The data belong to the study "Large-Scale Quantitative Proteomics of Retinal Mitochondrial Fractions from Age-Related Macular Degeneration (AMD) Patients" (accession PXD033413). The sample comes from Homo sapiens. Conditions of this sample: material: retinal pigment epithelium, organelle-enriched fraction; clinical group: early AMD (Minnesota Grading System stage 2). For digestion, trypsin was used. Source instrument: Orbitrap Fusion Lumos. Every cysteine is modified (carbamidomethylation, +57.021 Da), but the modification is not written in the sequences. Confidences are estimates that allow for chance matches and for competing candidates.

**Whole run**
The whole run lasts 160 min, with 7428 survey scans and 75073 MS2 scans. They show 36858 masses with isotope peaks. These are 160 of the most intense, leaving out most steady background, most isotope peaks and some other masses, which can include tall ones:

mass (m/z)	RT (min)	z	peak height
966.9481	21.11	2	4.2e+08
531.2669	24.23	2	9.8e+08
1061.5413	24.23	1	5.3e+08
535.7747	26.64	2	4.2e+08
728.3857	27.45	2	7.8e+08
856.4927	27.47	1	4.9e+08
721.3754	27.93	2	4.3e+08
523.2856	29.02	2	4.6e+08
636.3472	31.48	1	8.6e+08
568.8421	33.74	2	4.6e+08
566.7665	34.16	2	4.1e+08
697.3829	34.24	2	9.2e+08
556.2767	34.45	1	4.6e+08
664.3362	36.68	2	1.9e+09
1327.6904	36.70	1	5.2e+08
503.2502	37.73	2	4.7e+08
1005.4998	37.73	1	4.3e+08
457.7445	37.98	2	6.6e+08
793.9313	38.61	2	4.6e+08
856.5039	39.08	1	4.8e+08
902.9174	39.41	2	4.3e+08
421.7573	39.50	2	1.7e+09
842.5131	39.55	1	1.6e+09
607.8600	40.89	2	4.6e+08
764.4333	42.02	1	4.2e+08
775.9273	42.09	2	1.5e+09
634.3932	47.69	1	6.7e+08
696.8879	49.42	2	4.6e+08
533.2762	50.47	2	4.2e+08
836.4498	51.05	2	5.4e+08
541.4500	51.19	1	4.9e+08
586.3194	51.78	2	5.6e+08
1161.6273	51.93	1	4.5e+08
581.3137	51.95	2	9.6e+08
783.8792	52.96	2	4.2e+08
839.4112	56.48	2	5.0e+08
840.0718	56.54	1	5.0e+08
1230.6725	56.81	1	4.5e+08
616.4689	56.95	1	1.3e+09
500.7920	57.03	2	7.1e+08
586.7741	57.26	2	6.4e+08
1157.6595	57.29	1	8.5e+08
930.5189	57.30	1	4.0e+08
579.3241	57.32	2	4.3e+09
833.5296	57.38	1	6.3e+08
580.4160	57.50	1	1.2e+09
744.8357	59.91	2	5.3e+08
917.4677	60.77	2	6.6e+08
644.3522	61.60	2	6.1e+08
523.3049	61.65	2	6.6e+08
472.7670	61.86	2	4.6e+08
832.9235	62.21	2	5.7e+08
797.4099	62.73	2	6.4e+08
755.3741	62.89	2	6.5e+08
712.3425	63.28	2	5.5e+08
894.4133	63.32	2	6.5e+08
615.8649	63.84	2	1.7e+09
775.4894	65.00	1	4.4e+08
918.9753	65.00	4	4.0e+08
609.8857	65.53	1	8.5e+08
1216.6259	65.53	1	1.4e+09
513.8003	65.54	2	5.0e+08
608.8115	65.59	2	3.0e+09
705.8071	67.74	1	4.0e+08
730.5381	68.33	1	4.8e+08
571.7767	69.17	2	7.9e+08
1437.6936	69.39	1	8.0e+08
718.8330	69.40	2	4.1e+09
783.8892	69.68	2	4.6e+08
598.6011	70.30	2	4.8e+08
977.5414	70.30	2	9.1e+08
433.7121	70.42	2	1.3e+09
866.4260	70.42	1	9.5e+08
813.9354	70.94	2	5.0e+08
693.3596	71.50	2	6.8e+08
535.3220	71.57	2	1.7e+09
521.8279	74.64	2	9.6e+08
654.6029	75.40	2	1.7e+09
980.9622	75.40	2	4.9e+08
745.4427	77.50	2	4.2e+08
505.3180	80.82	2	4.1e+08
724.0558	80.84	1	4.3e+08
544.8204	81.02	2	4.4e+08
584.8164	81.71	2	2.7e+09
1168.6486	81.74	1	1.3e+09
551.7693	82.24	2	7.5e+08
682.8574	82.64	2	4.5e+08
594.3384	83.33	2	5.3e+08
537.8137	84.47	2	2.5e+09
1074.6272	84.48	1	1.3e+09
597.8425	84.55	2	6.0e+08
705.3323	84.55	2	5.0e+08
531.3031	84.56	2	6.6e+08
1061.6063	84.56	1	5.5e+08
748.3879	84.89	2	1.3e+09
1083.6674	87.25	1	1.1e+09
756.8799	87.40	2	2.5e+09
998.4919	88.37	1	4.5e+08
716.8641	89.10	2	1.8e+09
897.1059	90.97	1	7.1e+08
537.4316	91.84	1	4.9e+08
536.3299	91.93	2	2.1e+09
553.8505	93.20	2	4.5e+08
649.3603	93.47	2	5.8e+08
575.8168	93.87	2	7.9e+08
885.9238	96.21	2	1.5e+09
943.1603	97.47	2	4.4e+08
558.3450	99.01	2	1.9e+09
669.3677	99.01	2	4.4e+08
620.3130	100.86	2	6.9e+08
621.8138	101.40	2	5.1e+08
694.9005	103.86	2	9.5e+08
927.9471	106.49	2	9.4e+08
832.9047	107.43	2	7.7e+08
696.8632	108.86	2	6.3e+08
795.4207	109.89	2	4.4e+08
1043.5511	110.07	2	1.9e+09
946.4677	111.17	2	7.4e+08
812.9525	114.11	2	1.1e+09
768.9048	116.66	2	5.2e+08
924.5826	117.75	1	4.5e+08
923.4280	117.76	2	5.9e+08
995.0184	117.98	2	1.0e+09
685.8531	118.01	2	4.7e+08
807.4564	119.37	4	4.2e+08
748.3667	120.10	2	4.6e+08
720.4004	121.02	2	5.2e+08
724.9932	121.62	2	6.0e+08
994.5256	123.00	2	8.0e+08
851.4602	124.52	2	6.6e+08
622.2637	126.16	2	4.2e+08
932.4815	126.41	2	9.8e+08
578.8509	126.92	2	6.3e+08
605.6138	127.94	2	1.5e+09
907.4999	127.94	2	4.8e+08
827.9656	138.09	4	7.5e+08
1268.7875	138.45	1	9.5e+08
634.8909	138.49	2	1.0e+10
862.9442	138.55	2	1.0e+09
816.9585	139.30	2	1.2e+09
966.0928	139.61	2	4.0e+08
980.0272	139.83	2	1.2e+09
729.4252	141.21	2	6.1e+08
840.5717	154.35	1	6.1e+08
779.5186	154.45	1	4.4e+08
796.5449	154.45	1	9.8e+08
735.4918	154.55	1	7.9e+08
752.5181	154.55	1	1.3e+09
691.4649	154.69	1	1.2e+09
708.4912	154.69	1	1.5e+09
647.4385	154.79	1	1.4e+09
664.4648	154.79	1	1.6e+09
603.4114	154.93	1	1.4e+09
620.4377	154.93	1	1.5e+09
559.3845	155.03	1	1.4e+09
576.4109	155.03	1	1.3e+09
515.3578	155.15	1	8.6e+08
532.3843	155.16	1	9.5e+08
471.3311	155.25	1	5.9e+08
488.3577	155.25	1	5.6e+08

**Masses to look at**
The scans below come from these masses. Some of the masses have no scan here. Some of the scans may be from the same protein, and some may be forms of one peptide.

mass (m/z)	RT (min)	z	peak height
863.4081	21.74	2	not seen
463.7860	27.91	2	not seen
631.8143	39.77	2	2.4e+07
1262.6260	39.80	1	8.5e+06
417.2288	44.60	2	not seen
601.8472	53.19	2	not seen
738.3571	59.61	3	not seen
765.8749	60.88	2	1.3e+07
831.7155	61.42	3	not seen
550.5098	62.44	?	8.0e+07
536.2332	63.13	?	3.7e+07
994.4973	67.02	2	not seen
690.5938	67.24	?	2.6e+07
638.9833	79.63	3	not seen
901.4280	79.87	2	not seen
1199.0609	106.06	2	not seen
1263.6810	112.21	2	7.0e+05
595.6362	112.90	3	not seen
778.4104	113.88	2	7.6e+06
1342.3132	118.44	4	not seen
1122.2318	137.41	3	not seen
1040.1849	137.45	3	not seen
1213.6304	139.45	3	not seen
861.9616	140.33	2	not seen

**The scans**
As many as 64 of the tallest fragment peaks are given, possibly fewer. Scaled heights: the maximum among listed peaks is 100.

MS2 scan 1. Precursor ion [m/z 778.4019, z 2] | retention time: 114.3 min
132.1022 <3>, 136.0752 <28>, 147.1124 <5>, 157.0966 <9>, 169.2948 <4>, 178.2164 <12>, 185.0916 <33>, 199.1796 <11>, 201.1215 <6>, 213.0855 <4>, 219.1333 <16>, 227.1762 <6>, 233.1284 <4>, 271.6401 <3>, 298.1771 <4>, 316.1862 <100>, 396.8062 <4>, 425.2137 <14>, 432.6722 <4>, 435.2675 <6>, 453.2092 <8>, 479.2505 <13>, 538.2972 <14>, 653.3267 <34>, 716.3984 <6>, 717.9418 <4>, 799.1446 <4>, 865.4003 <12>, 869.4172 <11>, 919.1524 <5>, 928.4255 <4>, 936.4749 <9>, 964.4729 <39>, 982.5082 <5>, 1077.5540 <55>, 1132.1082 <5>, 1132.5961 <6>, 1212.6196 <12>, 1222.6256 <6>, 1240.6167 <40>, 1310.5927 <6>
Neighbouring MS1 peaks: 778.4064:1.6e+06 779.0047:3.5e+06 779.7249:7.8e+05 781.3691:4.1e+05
Likeliest peptide: SLSHIDPDVLYPSL (prob. 0.99)
Source protein: Alpha-1,3/1,6-mannosyltransferase ALG2 (ALG2, Q9H553)
Fragment assignments:
132.1022 y1
136.0752 imm Y
157.0966 internal PS-CO
185.0916 internal PS
201.1215 b2
213.0855 internal DP
219.1333 y2
298.1771 y3-H2O
316.1862 y3
425.2137 b4
453.2092 internal SHID
479.2505 y4
538.2972 b5
653.3267 b6
865.4003 b8
936.4749 a9
964.4729 b9
1077.5540 b10
1212.6196 a11
1240.6167 b11

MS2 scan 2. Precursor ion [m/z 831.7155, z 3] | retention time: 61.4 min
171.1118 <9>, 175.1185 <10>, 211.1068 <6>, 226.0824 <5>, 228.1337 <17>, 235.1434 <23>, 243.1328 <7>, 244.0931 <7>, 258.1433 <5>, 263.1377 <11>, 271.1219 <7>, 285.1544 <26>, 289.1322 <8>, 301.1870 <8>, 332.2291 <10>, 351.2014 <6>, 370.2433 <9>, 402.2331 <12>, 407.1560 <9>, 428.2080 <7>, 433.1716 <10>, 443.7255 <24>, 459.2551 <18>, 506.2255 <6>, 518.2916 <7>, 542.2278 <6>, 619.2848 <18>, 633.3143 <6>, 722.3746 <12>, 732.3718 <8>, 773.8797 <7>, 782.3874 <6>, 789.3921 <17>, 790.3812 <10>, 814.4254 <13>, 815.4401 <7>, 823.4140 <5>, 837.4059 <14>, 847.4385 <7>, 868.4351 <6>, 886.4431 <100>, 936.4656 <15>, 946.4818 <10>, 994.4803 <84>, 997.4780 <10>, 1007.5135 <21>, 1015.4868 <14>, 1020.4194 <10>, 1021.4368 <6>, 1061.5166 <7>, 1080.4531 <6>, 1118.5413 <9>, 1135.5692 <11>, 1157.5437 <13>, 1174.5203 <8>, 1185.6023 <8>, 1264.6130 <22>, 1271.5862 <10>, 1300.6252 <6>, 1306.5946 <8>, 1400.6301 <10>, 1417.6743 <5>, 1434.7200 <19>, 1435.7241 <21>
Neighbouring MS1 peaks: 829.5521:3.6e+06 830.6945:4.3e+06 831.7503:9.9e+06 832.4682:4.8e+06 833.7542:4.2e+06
Likeliest peptide: CKPGYDSQGSLDGLEPGLCGPGTK (prob. 0.90)
Source protein: Interphotoreceptor matrix proteoglycan 1 (IMPG1, Q17R60)
Fragment assignments:
258.1433 internal GSL
271.1219 b2-H2O
289.1322 b2
402.2331 y4
433.1716 internal PGYD
443.7255 y9(2+)
459.2551 y5
619.2848 y6
732.3718 y7
789.3921 y8
868.4351 y9-H2O
886.4431 y9
997.4780 y10-H2O
1015.4868 y10
1185.6023 y12
1300.6252 y13

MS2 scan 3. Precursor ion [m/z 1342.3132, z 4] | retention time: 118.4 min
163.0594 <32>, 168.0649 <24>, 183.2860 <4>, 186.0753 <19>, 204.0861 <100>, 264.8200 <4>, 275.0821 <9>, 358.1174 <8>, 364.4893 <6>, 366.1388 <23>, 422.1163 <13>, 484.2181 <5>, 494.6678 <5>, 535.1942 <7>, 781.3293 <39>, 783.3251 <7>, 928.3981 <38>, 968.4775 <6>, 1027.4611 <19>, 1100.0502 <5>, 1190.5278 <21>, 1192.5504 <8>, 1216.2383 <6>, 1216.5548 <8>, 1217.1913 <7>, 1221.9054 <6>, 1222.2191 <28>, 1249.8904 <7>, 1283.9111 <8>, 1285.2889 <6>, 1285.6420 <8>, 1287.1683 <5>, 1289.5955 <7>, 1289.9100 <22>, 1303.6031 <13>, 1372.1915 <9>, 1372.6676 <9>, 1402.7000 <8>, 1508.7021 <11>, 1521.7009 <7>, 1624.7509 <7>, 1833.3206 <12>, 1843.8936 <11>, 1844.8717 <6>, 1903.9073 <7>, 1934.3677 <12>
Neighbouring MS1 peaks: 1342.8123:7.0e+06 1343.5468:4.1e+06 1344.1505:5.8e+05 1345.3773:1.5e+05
Likeliest peptide: CNM(ox)IN(HexNAc2Hex8)GTDGDSFHPLITKDEVLYVFPSDFCR (prob. 0.90)
Source protein: Lysosome membrane protein 2 (SCARB2, Q14108)
Fragment assignments:
168.0649 oxonium HexNAc-2H2O
186.0753 oxonium HexNAc-H2O
204.0861 oxonium HexNAc
275.0821 b2
358.1174 b3-CH4SO
366.1388 oxonium HexHexNAc
422.1163 b3
535.1942 b4
781.3293 y6
928.3981 y7
1027.4611 y8
1100.0502 y18(2+)
1190.5278 y9
1221.9054 Y0(3+)
1285.6420 y21(2+)
1289.5955 Y1(3+)
1303.6031 y10
1402.7000 y11

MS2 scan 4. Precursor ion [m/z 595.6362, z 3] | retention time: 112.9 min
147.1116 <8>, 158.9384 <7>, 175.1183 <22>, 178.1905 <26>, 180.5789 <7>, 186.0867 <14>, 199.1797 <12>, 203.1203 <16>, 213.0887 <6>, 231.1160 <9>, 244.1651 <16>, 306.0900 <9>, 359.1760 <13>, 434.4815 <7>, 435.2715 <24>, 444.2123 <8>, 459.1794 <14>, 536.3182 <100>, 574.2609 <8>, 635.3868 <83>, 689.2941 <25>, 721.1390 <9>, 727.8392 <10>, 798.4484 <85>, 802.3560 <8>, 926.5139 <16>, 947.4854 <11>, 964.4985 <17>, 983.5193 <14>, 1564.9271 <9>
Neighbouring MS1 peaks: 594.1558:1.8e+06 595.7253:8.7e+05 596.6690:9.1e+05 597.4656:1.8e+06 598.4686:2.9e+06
Likeliest peptide: MVQQSDLGQYVTFLR (prob. 0.99)
Source protein: Alpha-1,3/1,6-mannosyltransferase ALG2 (ALG2, Q9H553)
Fragment assignments:
175.1183 y1
186.0867 internal GQ
203.1203 a2
231.1160 b2
359.1760 b3
435.2715 y3
459.1794 internal QQSD
536.3182 y4
574.2609 b5
635.3868 y5
689.2941 b6
798.4484 y6
926.5139 y7
983.5193 y8

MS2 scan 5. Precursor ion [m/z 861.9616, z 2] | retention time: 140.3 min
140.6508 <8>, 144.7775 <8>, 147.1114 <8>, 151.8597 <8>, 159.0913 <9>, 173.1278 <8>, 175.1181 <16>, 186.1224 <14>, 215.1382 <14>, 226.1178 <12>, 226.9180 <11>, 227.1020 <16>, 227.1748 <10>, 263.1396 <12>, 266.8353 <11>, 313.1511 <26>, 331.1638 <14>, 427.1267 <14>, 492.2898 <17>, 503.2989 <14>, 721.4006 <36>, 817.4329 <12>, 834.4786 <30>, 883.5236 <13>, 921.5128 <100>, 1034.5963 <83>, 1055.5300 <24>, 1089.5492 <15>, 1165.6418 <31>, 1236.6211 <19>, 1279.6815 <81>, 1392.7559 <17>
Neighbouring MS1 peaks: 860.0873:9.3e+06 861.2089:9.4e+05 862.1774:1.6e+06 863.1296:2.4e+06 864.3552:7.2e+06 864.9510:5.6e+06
Likeliest peptide: VSGSINMLSLTQGLFR (prob. 0.99)
Source protein: Small ribosomal subunit protein uS5m (MRPS5, P82675)
Fragment assignments:
175.1181 y1
215.1382 internal LT
226.1178 b3-H2O
313.1511 b4-H2O
331.1638 b4
492.2898 y4
721.4006 y6
834.4786 y7
921.5128 y8
1034.5963 y9
1165.6418 y10
1279.6815 y11
1392.7559 y12

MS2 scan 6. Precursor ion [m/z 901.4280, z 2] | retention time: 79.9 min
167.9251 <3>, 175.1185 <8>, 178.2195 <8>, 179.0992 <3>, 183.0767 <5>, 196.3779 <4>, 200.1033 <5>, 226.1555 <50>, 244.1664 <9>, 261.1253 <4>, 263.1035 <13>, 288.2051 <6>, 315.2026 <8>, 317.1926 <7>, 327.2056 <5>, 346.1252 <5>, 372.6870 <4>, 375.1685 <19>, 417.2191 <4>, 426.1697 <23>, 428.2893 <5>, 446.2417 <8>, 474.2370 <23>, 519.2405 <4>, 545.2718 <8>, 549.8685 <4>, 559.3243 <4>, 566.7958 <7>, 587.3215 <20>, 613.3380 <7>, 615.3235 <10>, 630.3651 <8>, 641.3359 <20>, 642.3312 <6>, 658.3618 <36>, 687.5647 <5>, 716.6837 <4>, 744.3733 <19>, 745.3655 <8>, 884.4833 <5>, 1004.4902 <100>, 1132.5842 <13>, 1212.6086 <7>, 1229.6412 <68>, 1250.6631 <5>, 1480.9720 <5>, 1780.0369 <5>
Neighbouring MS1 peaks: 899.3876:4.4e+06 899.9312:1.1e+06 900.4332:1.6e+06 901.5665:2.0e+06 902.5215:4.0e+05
Likeliest peptide: FDYFPKPYPNSEAAR (prob. 0.99)
Source protein: Cytochrome c1, heme protein, mitochondrial (CYC1, P08574)
Fragment assignments:
175.1185 y1
226.1555 internal PK
261.1253 internal PY
263.1035 b2
317.1926 y3
372.6870 y7(2+)
375.1685 internal YPN
426.1697 b3
446.2417 y4
566.7958 y10(2+)
615.3235 y11(2+)
744.3733 y7
1004.4902 y9
1132.5842 y10
1212.6086 y11-NH3
1229.6412 y11

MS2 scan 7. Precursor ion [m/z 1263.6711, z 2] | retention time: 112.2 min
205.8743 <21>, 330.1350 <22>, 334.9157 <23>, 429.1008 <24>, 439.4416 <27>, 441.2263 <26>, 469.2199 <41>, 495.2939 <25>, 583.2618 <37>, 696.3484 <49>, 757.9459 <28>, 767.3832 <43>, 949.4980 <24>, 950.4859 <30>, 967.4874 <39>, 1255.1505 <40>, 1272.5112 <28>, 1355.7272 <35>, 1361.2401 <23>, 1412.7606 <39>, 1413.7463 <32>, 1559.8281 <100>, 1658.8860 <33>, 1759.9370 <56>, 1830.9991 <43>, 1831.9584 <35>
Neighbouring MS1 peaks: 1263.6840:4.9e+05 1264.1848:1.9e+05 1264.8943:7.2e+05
Likeliest peptide: MSLHNLATVFGPTLLRPSEVESK (prob. 0.90)
Source protein: Active breakpoint cluster region-related protein (ABR, Q12979)
Fragment assignments:
441.2263 a4
469.2199 b4
583.2618 b5
696.3484 b6
767.3832 b7
949.4980 b9-H2O
950.4859 b9-NH3
967.4874 b9
1255.1505 p-NH3(2+)
1355.7272 y12
1412.7606 y13
1559.8281 y14
1658.8860 y15
1759.9370 y16
1830.9991 y17
1831.9584 b17-NH3

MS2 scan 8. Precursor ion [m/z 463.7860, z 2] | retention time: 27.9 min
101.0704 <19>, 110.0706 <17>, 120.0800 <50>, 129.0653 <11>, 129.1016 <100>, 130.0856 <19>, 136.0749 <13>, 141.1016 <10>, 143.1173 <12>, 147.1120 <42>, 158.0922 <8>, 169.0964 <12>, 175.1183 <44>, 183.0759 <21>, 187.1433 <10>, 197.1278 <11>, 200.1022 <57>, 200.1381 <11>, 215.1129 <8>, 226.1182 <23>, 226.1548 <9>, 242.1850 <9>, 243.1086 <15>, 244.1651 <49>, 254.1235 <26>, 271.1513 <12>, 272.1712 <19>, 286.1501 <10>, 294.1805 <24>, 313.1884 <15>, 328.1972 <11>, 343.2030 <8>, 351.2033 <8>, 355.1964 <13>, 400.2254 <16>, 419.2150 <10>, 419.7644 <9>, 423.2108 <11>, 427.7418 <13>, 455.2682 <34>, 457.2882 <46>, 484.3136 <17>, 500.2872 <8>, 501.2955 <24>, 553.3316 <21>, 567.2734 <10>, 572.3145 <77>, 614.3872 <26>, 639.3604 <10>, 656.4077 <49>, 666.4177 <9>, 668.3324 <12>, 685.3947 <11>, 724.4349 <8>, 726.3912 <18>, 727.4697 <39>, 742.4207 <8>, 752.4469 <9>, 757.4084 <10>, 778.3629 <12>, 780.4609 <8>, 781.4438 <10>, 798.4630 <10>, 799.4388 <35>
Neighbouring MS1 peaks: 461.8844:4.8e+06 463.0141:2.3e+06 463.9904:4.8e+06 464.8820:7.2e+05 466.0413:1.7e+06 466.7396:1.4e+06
Likeliest peptide: KILNVDPK (prob. 0.95)
Source protein: Cilia- and flagella-associated protein 299 (CFAP299, Q6V702)
Fragment assignments:
129.1016 y1-H2O
130.0856 y1-NH3
147.1120 y1
226.1548 b4-H2O(2+)
242.1850 b2
244.1651 y2
343.2030 y6(2+)
455.2682 p-NH3(2+)
572.3145 y5
685.3947 y6
780.4609 b7
781.4438 y7-NH3
798.4630 y7

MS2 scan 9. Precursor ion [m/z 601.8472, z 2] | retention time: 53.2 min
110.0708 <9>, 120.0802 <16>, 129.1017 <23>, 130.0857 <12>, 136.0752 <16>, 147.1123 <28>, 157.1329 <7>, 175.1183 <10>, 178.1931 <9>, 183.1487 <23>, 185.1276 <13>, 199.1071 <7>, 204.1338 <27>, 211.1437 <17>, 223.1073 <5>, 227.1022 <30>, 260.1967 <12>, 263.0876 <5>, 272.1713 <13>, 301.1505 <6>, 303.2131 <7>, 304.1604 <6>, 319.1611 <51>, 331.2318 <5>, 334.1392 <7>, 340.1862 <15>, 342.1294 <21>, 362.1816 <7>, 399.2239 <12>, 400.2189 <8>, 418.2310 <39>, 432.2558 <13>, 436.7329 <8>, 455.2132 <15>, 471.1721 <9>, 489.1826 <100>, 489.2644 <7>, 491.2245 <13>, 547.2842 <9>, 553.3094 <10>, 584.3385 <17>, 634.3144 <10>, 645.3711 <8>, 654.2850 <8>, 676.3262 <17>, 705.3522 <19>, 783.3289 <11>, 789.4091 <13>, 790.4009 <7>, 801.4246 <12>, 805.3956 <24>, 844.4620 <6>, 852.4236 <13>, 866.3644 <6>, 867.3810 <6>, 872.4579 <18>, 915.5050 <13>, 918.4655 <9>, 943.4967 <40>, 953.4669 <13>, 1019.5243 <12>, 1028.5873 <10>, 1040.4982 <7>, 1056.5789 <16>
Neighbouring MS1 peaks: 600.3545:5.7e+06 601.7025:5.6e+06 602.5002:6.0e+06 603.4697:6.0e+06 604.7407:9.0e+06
Likeliest peptide: RIPADTFAALK (prob. 0.99)
Source protein: Ras GTPase-activating-like protein IQGAP1 (IQGAP1, P46940)
Fragment assignments:
120.0802 imm F
129.1017 y1-H2O
130.0857 y1-NH3
147.1123 y1
260.1967 y2
331.2318 y3
436.7329 b8(2+)
553.3094 b5
801.4246 b7
844.4620 a8
872.4579 b8
915.5050 a9
943.4967 b9
1028.5873 a10
1056.5789 b10

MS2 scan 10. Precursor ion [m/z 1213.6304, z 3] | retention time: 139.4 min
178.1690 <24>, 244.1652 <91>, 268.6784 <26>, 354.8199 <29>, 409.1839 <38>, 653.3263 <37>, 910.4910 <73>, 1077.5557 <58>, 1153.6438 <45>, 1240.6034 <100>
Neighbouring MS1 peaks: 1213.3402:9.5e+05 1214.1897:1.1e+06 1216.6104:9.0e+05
Likeliest peptide: SLSHIDPDVLYPSLNVTSFDSVVPEKLDDLVPK (prob. 0.60)
Source protein: Alpha-1,3/1,6-mannosyltransferase ALG2 (ALG2, Q9H553), if the peptide is right
Fragment assignments:
244.1652 y2
653.3263 b6
1077.5557 b10
1153.6438 y10

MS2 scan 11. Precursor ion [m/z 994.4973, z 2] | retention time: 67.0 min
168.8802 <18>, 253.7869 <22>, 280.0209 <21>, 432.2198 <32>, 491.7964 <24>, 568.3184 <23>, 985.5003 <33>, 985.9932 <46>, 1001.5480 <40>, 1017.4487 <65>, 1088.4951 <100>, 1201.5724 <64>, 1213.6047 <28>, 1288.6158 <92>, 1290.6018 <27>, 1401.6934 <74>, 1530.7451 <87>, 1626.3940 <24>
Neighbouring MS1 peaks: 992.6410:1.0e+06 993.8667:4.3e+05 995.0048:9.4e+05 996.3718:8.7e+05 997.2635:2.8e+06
Likeliest peptide: ESLKELSLAGNELGDEGAR (prob. 0.90)
Source protein: Ribonuclease inhibitor (RNH1, P13489)
Fragment assignments:
432.2198 y4
985.5003 p-H2O(2+)
985.9932 p-NH3(2+)
1017.4487 y10
1088.4951 y11
1201.5724 y12
1288.6158 y13
1401.6934 y14
1530.7451 y15

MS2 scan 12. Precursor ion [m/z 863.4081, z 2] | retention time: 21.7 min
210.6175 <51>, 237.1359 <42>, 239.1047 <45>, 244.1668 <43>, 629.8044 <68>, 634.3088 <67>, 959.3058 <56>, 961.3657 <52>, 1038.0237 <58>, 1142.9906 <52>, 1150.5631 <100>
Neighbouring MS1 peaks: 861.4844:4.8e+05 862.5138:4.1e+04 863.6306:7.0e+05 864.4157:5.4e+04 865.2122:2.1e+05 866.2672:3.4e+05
Likeliest peptide: VHDSHPTNMTPQHPK (prob. 0.60)
Source protein: Protein hinderin (KIAA1328, Q86T90), if the peptide is right
Fragment assignments:
237.1359 b2
244.1668 y2
1150.5631 y10

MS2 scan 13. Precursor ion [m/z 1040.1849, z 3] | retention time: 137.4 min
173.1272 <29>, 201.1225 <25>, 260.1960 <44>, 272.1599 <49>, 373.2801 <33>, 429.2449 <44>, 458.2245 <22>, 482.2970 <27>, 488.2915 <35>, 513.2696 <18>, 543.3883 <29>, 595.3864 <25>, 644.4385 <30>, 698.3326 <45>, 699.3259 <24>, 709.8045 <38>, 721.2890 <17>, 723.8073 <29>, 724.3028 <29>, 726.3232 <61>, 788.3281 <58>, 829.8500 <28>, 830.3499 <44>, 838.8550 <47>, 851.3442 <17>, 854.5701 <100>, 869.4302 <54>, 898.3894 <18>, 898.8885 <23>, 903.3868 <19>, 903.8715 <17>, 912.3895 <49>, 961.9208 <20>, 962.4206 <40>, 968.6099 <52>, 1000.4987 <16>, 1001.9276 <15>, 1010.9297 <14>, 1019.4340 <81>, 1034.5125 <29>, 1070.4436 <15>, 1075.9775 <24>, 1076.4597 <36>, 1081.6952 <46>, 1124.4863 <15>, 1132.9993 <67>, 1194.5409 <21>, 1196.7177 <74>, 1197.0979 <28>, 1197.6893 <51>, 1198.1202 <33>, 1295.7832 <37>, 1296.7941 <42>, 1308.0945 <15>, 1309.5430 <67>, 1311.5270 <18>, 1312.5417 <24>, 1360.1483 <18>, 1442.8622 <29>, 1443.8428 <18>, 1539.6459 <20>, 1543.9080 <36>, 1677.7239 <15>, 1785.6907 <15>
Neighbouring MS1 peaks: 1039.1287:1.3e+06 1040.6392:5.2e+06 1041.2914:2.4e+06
Likeliest peptide: SAIEGMHPNQEDHETFVDINPLTGIILK (prob. 0.99)
Source protein: Lysosome membrane protein 2 (SCARB2, Q14108)
Fragment assignments:
260.1960 y2
272.1599 b3
373.2801 y3
458.2245 b5
482.2970 internal PLTGI
543.3883 y5
644.4385 y6
698.3326 a7
721.2890 internal PNQEDH
723.8073 b13(2+)
724.3028 b13(2+) 13C
726.3232 b7
788.3281 b14(2+)
829.8500 b15-H2O(2+)
830.3499 b15-H2O(2+) 13C
838.8550 b15(2+)
854.5701 y8
903.3868 b16-H2O(2+)
903.8715 b16-NH3(2+)
912.3895 b16(2+)
961.9208 b17(2+)
962.4206 b17(2+) 13C
968.6099 y9
1010.9297 b18-NH3(2+)
1019.4340 b18(2+)
1034.5125 p-NH3(3+)
1075.9775 b19(2+)
1081.6952 y10
1124.4863 b20-NH3(2+)
1132.9993 b20(2+)
1196.7177 y11
1295.7832 y12
1296.7941 y12 13C
1308.0945 b24-H2O(2+)
1309.5430 b12
1442.8622 y13
1543.9080 y14

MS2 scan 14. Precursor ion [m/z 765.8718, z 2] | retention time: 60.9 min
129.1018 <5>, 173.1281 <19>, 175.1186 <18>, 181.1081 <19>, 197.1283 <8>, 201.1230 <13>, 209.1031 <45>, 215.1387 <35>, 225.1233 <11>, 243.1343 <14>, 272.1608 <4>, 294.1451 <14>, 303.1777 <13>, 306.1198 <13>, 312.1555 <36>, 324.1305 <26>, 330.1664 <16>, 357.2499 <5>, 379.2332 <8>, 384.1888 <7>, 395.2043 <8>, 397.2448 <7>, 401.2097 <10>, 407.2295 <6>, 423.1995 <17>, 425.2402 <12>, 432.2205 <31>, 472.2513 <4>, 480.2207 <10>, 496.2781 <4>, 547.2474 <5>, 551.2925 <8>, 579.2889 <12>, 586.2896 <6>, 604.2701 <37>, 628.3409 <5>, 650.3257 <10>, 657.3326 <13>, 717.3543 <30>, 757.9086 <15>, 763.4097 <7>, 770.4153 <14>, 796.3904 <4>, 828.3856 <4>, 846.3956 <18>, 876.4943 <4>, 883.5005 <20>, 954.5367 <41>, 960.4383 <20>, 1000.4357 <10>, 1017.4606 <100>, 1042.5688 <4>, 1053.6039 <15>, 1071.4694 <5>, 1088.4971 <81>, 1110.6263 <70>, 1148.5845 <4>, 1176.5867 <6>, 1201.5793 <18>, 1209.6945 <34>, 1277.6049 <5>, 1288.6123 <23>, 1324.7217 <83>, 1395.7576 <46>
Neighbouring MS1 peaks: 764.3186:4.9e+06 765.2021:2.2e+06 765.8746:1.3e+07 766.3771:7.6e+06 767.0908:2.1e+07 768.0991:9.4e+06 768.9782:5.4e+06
Relative to scan 11, this peptide measures about 457.25 Da lighter. Recurring here: scan 11's y4, y10, y11, y12 and y13.
Likeliest peptide: ELSLAGNELGDEGAR (prob. 0.99)
Source protein: Ribonuclease inhibitor (RNH1, P13489)
Fragment assignments:
173.1281 internal LS-CO
175.1186 y1
201.1230 internal LS
215.1387 a2
225.1233 b2-H2O
243.1343 b2
272.1608 internal SLA
303.1777 y3
312.1555 b3-H2O
330.1664 b3
425.2402 b4-H2O
432.2205 y4
496.2781 b5-H2O
547.2474 y5
604.2701 y6
717.3543 y7
796.3904 b8-H2O
828.3856 y8-H2O
846.3956 y8
960.4383 y9
1000.4357 y10-NH3
1017.4606 y10
1071.4694 y11-NH3
1088.4971 y11
1201.5793 y12
1288.6123 y13

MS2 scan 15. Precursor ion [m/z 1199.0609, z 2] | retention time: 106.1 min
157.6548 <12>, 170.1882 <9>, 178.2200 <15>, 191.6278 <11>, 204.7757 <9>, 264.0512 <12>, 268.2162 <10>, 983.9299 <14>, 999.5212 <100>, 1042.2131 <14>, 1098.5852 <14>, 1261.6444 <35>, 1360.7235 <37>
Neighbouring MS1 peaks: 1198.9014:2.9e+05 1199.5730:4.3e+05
Likeliest peptide: DFSDEEQSVVYVPGISAEGNVR (prob. 0.60)
Source protein: Protein hinderin (KIAA1328, Q86T90), if the peptide is right
Fragment assignments:
999.5212 y10
1098.5852 y11
1261.6444 y12
1360.7235 y13

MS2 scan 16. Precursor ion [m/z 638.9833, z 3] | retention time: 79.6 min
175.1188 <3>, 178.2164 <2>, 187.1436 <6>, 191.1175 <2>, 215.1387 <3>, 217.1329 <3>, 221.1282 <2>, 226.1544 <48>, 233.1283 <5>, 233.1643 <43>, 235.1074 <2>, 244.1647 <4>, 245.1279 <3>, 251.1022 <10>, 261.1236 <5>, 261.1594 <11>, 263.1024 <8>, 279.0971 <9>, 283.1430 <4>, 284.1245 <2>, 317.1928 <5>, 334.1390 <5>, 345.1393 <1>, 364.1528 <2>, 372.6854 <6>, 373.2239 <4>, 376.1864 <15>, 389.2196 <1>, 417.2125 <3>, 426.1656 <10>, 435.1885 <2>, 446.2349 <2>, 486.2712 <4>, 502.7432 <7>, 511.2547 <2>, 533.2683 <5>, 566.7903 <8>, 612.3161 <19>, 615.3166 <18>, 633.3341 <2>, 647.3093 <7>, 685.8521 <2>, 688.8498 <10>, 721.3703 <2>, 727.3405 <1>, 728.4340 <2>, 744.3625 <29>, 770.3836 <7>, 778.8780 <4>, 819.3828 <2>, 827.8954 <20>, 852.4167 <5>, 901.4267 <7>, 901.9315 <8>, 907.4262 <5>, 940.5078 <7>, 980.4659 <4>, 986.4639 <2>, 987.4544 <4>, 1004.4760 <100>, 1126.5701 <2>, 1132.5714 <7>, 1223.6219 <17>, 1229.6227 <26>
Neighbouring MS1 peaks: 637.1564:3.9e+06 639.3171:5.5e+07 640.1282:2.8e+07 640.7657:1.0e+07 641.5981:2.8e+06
Compared with scan 6, this peptide measures about 113.09 Da heavier. The peaks in common include that scan's y4, y7, y7(2+), y9, y10, y10(2+), y11 and y11(2+). Moved by the same mass: that scan's b2 to 376.1864 (b3 here).
Likeliest peptide: LFDYFPKPYPNSEAAR (prob. 0.99)
Source protein: Cytochrome c1, heme protein, mitochondrial (CYC1, P08574)
Fragment assignments:
175.1188 y1
217.1329 internal FP-CO
226.1544 internal PK
233.1283 internal PY-CO
233.1643 a2
235.1074 internal FD-CO
245.1279 internal FP
251.1022 internal DY-CO
261.1236 internal PY
261.1594 b2
263.1024 internal FD
279.0971 internal DY
317.1928 y3
372.6854 y7(2+)
373.2239 internal FPK
376.1864 b3
389.2196 internal KPY
426.1656 internal FDY
446.2349 y4
486.2712 internal PKPY
502.7432 y9(2+)
533.2683 y5
566.7903 y10(2+)
615.3166 y11(2+)
647.3093 y6
688.8498 y12(2+)
727.3405 y7-NH3
744.3625 y7
770.3836 y13(2+)
819.3828 y14-NH3(2+)
827.8954 y14(2+)
901.4267 y15(2+)
901.9315 y15(2+) 13C
907.4262 y8
986.4639 y9-H2O
987.4544 y9-NH3
1004.4760 y9
1132.5714 y10
1229.6227 y11

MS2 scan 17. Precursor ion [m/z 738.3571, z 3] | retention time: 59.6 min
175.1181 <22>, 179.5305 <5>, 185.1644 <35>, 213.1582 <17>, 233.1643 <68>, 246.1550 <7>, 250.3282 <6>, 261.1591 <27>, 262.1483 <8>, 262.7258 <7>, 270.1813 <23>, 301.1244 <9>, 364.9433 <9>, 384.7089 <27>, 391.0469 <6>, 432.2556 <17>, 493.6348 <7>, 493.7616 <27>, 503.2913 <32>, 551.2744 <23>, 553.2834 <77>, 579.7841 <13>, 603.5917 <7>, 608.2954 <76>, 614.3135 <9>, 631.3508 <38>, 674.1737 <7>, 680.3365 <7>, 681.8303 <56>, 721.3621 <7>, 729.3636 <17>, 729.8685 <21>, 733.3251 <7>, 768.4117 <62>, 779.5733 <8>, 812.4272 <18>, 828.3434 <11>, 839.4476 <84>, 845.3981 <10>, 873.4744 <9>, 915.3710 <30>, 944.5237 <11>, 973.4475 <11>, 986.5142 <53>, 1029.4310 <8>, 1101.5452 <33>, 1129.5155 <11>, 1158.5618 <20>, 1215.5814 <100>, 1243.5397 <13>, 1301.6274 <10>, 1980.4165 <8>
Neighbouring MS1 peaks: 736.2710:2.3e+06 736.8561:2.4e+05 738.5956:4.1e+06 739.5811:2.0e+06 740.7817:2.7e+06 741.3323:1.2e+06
Likeliest peptide: IVGISSEGNLNTLSCDPGHSR (prob. 0.90)
Source protein: Transmembrane protein 131 (TMEM131, Q92545)
Fragment assignments:
175.1181 y1
185.1644 a2
213.1582 b2
262.1483 y2
270.1813 b3
553.2834 y5
828.3434 y7
915.3710 y8
1129.5155 y10
1243.5397 y11

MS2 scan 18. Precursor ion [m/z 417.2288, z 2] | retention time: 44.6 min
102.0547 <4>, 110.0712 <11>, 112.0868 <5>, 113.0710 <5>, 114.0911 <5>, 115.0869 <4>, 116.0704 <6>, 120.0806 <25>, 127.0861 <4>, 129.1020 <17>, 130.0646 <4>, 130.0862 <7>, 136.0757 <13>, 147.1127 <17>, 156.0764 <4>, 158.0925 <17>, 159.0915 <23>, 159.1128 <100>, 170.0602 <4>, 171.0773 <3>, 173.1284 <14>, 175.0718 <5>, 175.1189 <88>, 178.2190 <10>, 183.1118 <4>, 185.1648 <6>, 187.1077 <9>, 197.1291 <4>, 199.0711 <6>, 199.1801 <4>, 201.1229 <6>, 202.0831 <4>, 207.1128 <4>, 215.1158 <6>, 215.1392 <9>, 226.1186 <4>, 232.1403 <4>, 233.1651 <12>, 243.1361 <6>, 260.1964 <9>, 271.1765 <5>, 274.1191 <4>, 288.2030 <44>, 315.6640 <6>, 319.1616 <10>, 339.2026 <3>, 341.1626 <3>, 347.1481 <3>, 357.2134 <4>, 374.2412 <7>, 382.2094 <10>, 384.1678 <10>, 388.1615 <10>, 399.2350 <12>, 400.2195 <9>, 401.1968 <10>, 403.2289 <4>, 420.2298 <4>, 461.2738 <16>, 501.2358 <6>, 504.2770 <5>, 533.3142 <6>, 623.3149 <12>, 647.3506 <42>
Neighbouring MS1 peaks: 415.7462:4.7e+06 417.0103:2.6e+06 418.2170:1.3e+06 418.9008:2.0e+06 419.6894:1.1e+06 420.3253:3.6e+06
Likeliest peptide: SVWSNLK (prob. 0.95)
Source protein: Small ribosomal subunit protein uS5m (MRPS5, P82675)
Fragment assignments:
129.1020 y1-H2O
130.0862 y1-NH3
147.1127 y1
159.0915 imm W
159.1128 a2
187.1077 b2
260.1964 y2
315.6640 y5-NH3(2+)
357.2134 y3-NH3
374.2412 y3
388.1615 internal WSN
461.2738 y4
647.3506 y5

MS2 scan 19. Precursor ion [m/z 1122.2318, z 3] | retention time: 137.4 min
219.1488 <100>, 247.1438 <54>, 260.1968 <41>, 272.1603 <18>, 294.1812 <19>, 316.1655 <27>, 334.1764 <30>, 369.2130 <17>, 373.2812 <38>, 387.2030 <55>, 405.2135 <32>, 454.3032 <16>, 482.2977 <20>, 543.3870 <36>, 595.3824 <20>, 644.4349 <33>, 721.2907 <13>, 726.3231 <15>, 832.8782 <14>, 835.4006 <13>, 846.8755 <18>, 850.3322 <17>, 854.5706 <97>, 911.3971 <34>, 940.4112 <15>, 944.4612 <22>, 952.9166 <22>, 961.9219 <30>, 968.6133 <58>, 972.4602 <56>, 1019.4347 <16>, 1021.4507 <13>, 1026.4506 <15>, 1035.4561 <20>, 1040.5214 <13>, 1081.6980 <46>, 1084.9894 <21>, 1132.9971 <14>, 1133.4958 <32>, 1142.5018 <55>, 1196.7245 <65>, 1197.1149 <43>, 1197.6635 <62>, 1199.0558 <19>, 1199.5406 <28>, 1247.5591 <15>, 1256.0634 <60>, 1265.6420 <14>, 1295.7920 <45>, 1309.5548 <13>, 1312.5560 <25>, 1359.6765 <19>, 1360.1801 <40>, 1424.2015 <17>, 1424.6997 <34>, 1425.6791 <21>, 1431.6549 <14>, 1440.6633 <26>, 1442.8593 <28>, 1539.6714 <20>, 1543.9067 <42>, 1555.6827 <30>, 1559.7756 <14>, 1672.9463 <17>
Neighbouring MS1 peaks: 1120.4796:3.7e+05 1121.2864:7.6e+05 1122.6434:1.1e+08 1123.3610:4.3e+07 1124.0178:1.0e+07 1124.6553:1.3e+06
Relative to scan 13, this peptide measures about 246.14 Da heavier. Shared peaks include scan 13's y6, y8, y9, y10, y11, y12, y13 and y14. Shifted by that mass, divided by the ion's charge: scan 13's b7 to 972.4602 (b9 here), b12 to 1555.6827 (b14 here), b13(2+) to 846.8755 (b15(2+) here), b14(2+) to 911.3971 (b16(2+) here), b15(2+) to 961.9219 (b17(2+) here).
Likeliest peptide: FVSAIEGMHPNQEDHETFVDINPLTGIILK (prob. 0.99)
Source protein: Lysosome membrane protein 2 (SCARB2, Q14108)
Fragment assignments:
219.1488 a2
247.1438 b2
260.1968 y2
272.1603 internal SAI
316.1655 b3-H2O
334.1764 b3
369.2130 internal PLTG
373.2812 y3
387.2030 b4-H2O
405.2135 b4
482.2977 internal PLTGI
543.3870 y5
595.3824 internal PLTGII
644.4349 y6
721.2907 internal PNQEDH
835.4006 b8
846.8755 b15(2+)
854.5706 y8
911.3971 b16(2+)
944.4612 a9
952.9166 b17-H2O(2+)
961.9219 b17(2+)
968.6133 y9
972.4602 b9
1026.4506 b18-H2O(2+)
1035.4561 b18(2+)
1081.6980 y10
1084.9894 b19(2+)
1133.4958 b20-H2O(2+)
1142.5018 b20(2+)
1196.7245 y11
1197.1149 y21(2+)
1247.5591 b22-NH3(2+)
1256.0634 b22(2+)
1265.6420 y22(2+)
1295.7920 y12
1359.6765 y24(2+)
1360.1801 y24(2+) 13C
1424.2015 y25(2+)
1424.6997 y25(2+) 13C
1431.6549 b26-NH3(2+)
1440.6633 b13
1442.8593 y13
1543.9067 y14
1555.6827 b14
1559.7756 y28(2+)
1672.9463 y15

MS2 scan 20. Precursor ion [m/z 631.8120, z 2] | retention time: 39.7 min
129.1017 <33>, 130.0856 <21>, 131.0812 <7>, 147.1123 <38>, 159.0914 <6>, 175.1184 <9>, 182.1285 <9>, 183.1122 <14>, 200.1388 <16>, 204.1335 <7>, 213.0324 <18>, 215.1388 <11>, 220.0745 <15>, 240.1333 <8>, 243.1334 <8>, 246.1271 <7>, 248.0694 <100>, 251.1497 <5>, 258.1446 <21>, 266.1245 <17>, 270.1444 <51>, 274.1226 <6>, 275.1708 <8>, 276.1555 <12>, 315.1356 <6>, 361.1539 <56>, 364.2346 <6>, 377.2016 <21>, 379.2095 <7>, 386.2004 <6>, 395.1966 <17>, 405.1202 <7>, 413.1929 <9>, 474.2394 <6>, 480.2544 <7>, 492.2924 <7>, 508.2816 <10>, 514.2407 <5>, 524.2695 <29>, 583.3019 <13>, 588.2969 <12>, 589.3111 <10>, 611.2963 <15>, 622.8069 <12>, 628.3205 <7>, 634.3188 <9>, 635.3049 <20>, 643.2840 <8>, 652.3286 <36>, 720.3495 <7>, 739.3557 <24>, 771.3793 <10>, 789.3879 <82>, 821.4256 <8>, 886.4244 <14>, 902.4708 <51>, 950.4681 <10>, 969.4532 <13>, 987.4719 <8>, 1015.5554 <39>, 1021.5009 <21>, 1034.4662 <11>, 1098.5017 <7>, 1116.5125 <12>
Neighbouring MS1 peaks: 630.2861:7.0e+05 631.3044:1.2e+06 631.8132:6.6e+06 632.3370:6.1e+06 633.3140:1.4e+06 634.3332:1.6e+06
Likeliest peptide: SCLLHQFTEK (prob. 0.99)
Source protein: Ras-related protein Rab-14 (RAB14, P61106)
Fragment assignments:
129.1017 y1-H2O
130.0856 y1-NH3
147.1123 y1
220.0745 a2
246.1271 internal CL-CO
248.0694 b2
251.1497 internal LH
258.1446 y2-H2O
266.1245 internal HQ
274.1226 internal CL
276.1555 y2
361.1539 b3
364.2346 internal LLH
377.2016 y3
379.2095 internal LHQ
395.1966 y6(2+)
413.1929 internal HQF
474.2394 b4
492.2924 internal LLHQ
508.2816 y8(2+)
514.2407 internal HQFT
524.2695 y4
583.3019 a5
588.2969 y9(2+)
611.2963 b5
622.8069 p-H2O(2+)
634.3188 y5-H2O
635.3049 y5-NH3
652.3286 y5
739.3557 b6
771.3793 y6-H2O
789.3879 y6
886.4244 b7
902.4708 y7
969.4532 b8-H2O
987.4719 b8
1015.5554 y8
1098.5017 b9-H2O
1116.5125 b9

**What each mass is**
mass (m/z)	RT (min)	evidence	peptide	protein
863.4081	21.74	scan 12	VHDSHPTNMTPQHPK (uncertain)	KIAA1328, if the peptide is right
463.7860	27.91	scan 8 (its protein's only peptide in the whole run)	KILNVDPK	CFAP299 (rests on one peptide)
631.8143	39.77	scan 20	SCLLHQFTEK	RAB14
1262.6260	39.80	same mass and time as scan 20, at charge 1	SCLLHQFTEK	RAB14
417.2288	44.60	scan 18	SVWSNLK	MRPS5
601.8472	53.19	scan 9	RIPADTFAALK	IQGAP1
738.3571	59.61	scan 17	IVGISSEGNLNTLSCDPGHSR	TMEM131
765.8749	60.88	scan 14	ELSLAGNELGDEGAR	RNH1
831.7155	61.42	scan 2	CKPGYDSQGSLDGLEPGLCGPGTK	IMPG1
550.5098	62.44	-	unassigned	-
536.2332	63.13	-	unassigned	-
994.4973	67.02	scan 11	ESLKELSLAGNELGDEGAR	RNH1
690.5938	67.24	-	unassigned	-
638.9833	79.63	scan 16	LFDYFPKPYPNSEAAR	CYC1
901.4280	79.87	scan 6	FDYFPKPYPNSEAAR	CYC1
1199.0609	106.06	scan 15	DFSDEEQSVVYVPGISAEGNVR (uncertain)	KIAA1328, if the peptide is right
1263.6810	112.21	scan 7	MSLHNLATVFGPTLLRPSEVESK	ABR
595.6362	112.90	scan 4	MVQQSDLGQYVTFLR	ALG2
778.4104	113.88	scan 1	SLSHIDPDVLYPSL	ALG2
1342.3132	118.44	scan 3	CNM(ox)IN(HexNAc2Hex8)GTDGDSFHPLITKDEVLYVFPSDFCR	SCARB2
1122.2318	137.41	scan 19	FVSAIEGMHPNQEDHETFVDINPLTGIILK	SCARB2
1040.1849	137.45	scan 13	SAIEGMHPNQEDHETFVDINPLTGIILK	SCARB2
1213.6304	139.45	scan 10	SLSHIDPDVLYPSLNVTSFDSVVPEKLDDLVPK (uncertain)	ALG2, if the peptide is right
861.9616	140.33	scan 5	VSGSINMLSLTQGLFR	MRPS5

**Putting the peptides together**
- Scans 1 and 4: 2 peptides of Alpha-1,3/1,6-mannosyltransferase ALG2 (ALG2, Q9H553). These scans cover residues 190-203 and 287-301 of its 416 residues. Scan 10 may belong here too.
- Scans 3, 13 and 19: 3 peptides of Lysosome membrane protein 2 (SCARB2, Q14108). These scans cover residues 245-275 and 349-378 of its 478 residues.
- Scans 5 and 18: 2 peptides of Small ribosomal subunit protein uS5m (MRPS5, P82675). These scans cover residues 336-351 and 420-426 of its 430 residues.
- Scans 6 and 16: 2 peptides of Cytochrome c1, heme protein, mitochondrial (CYC1, P08574). These scans cover residues 171-186 of its 325 residues.
- Scans 11 and 14: 2 peptides of Ribonuclease inhibitor (RNH1, P13489). These scans cover residues 284-302 of its 461 residues.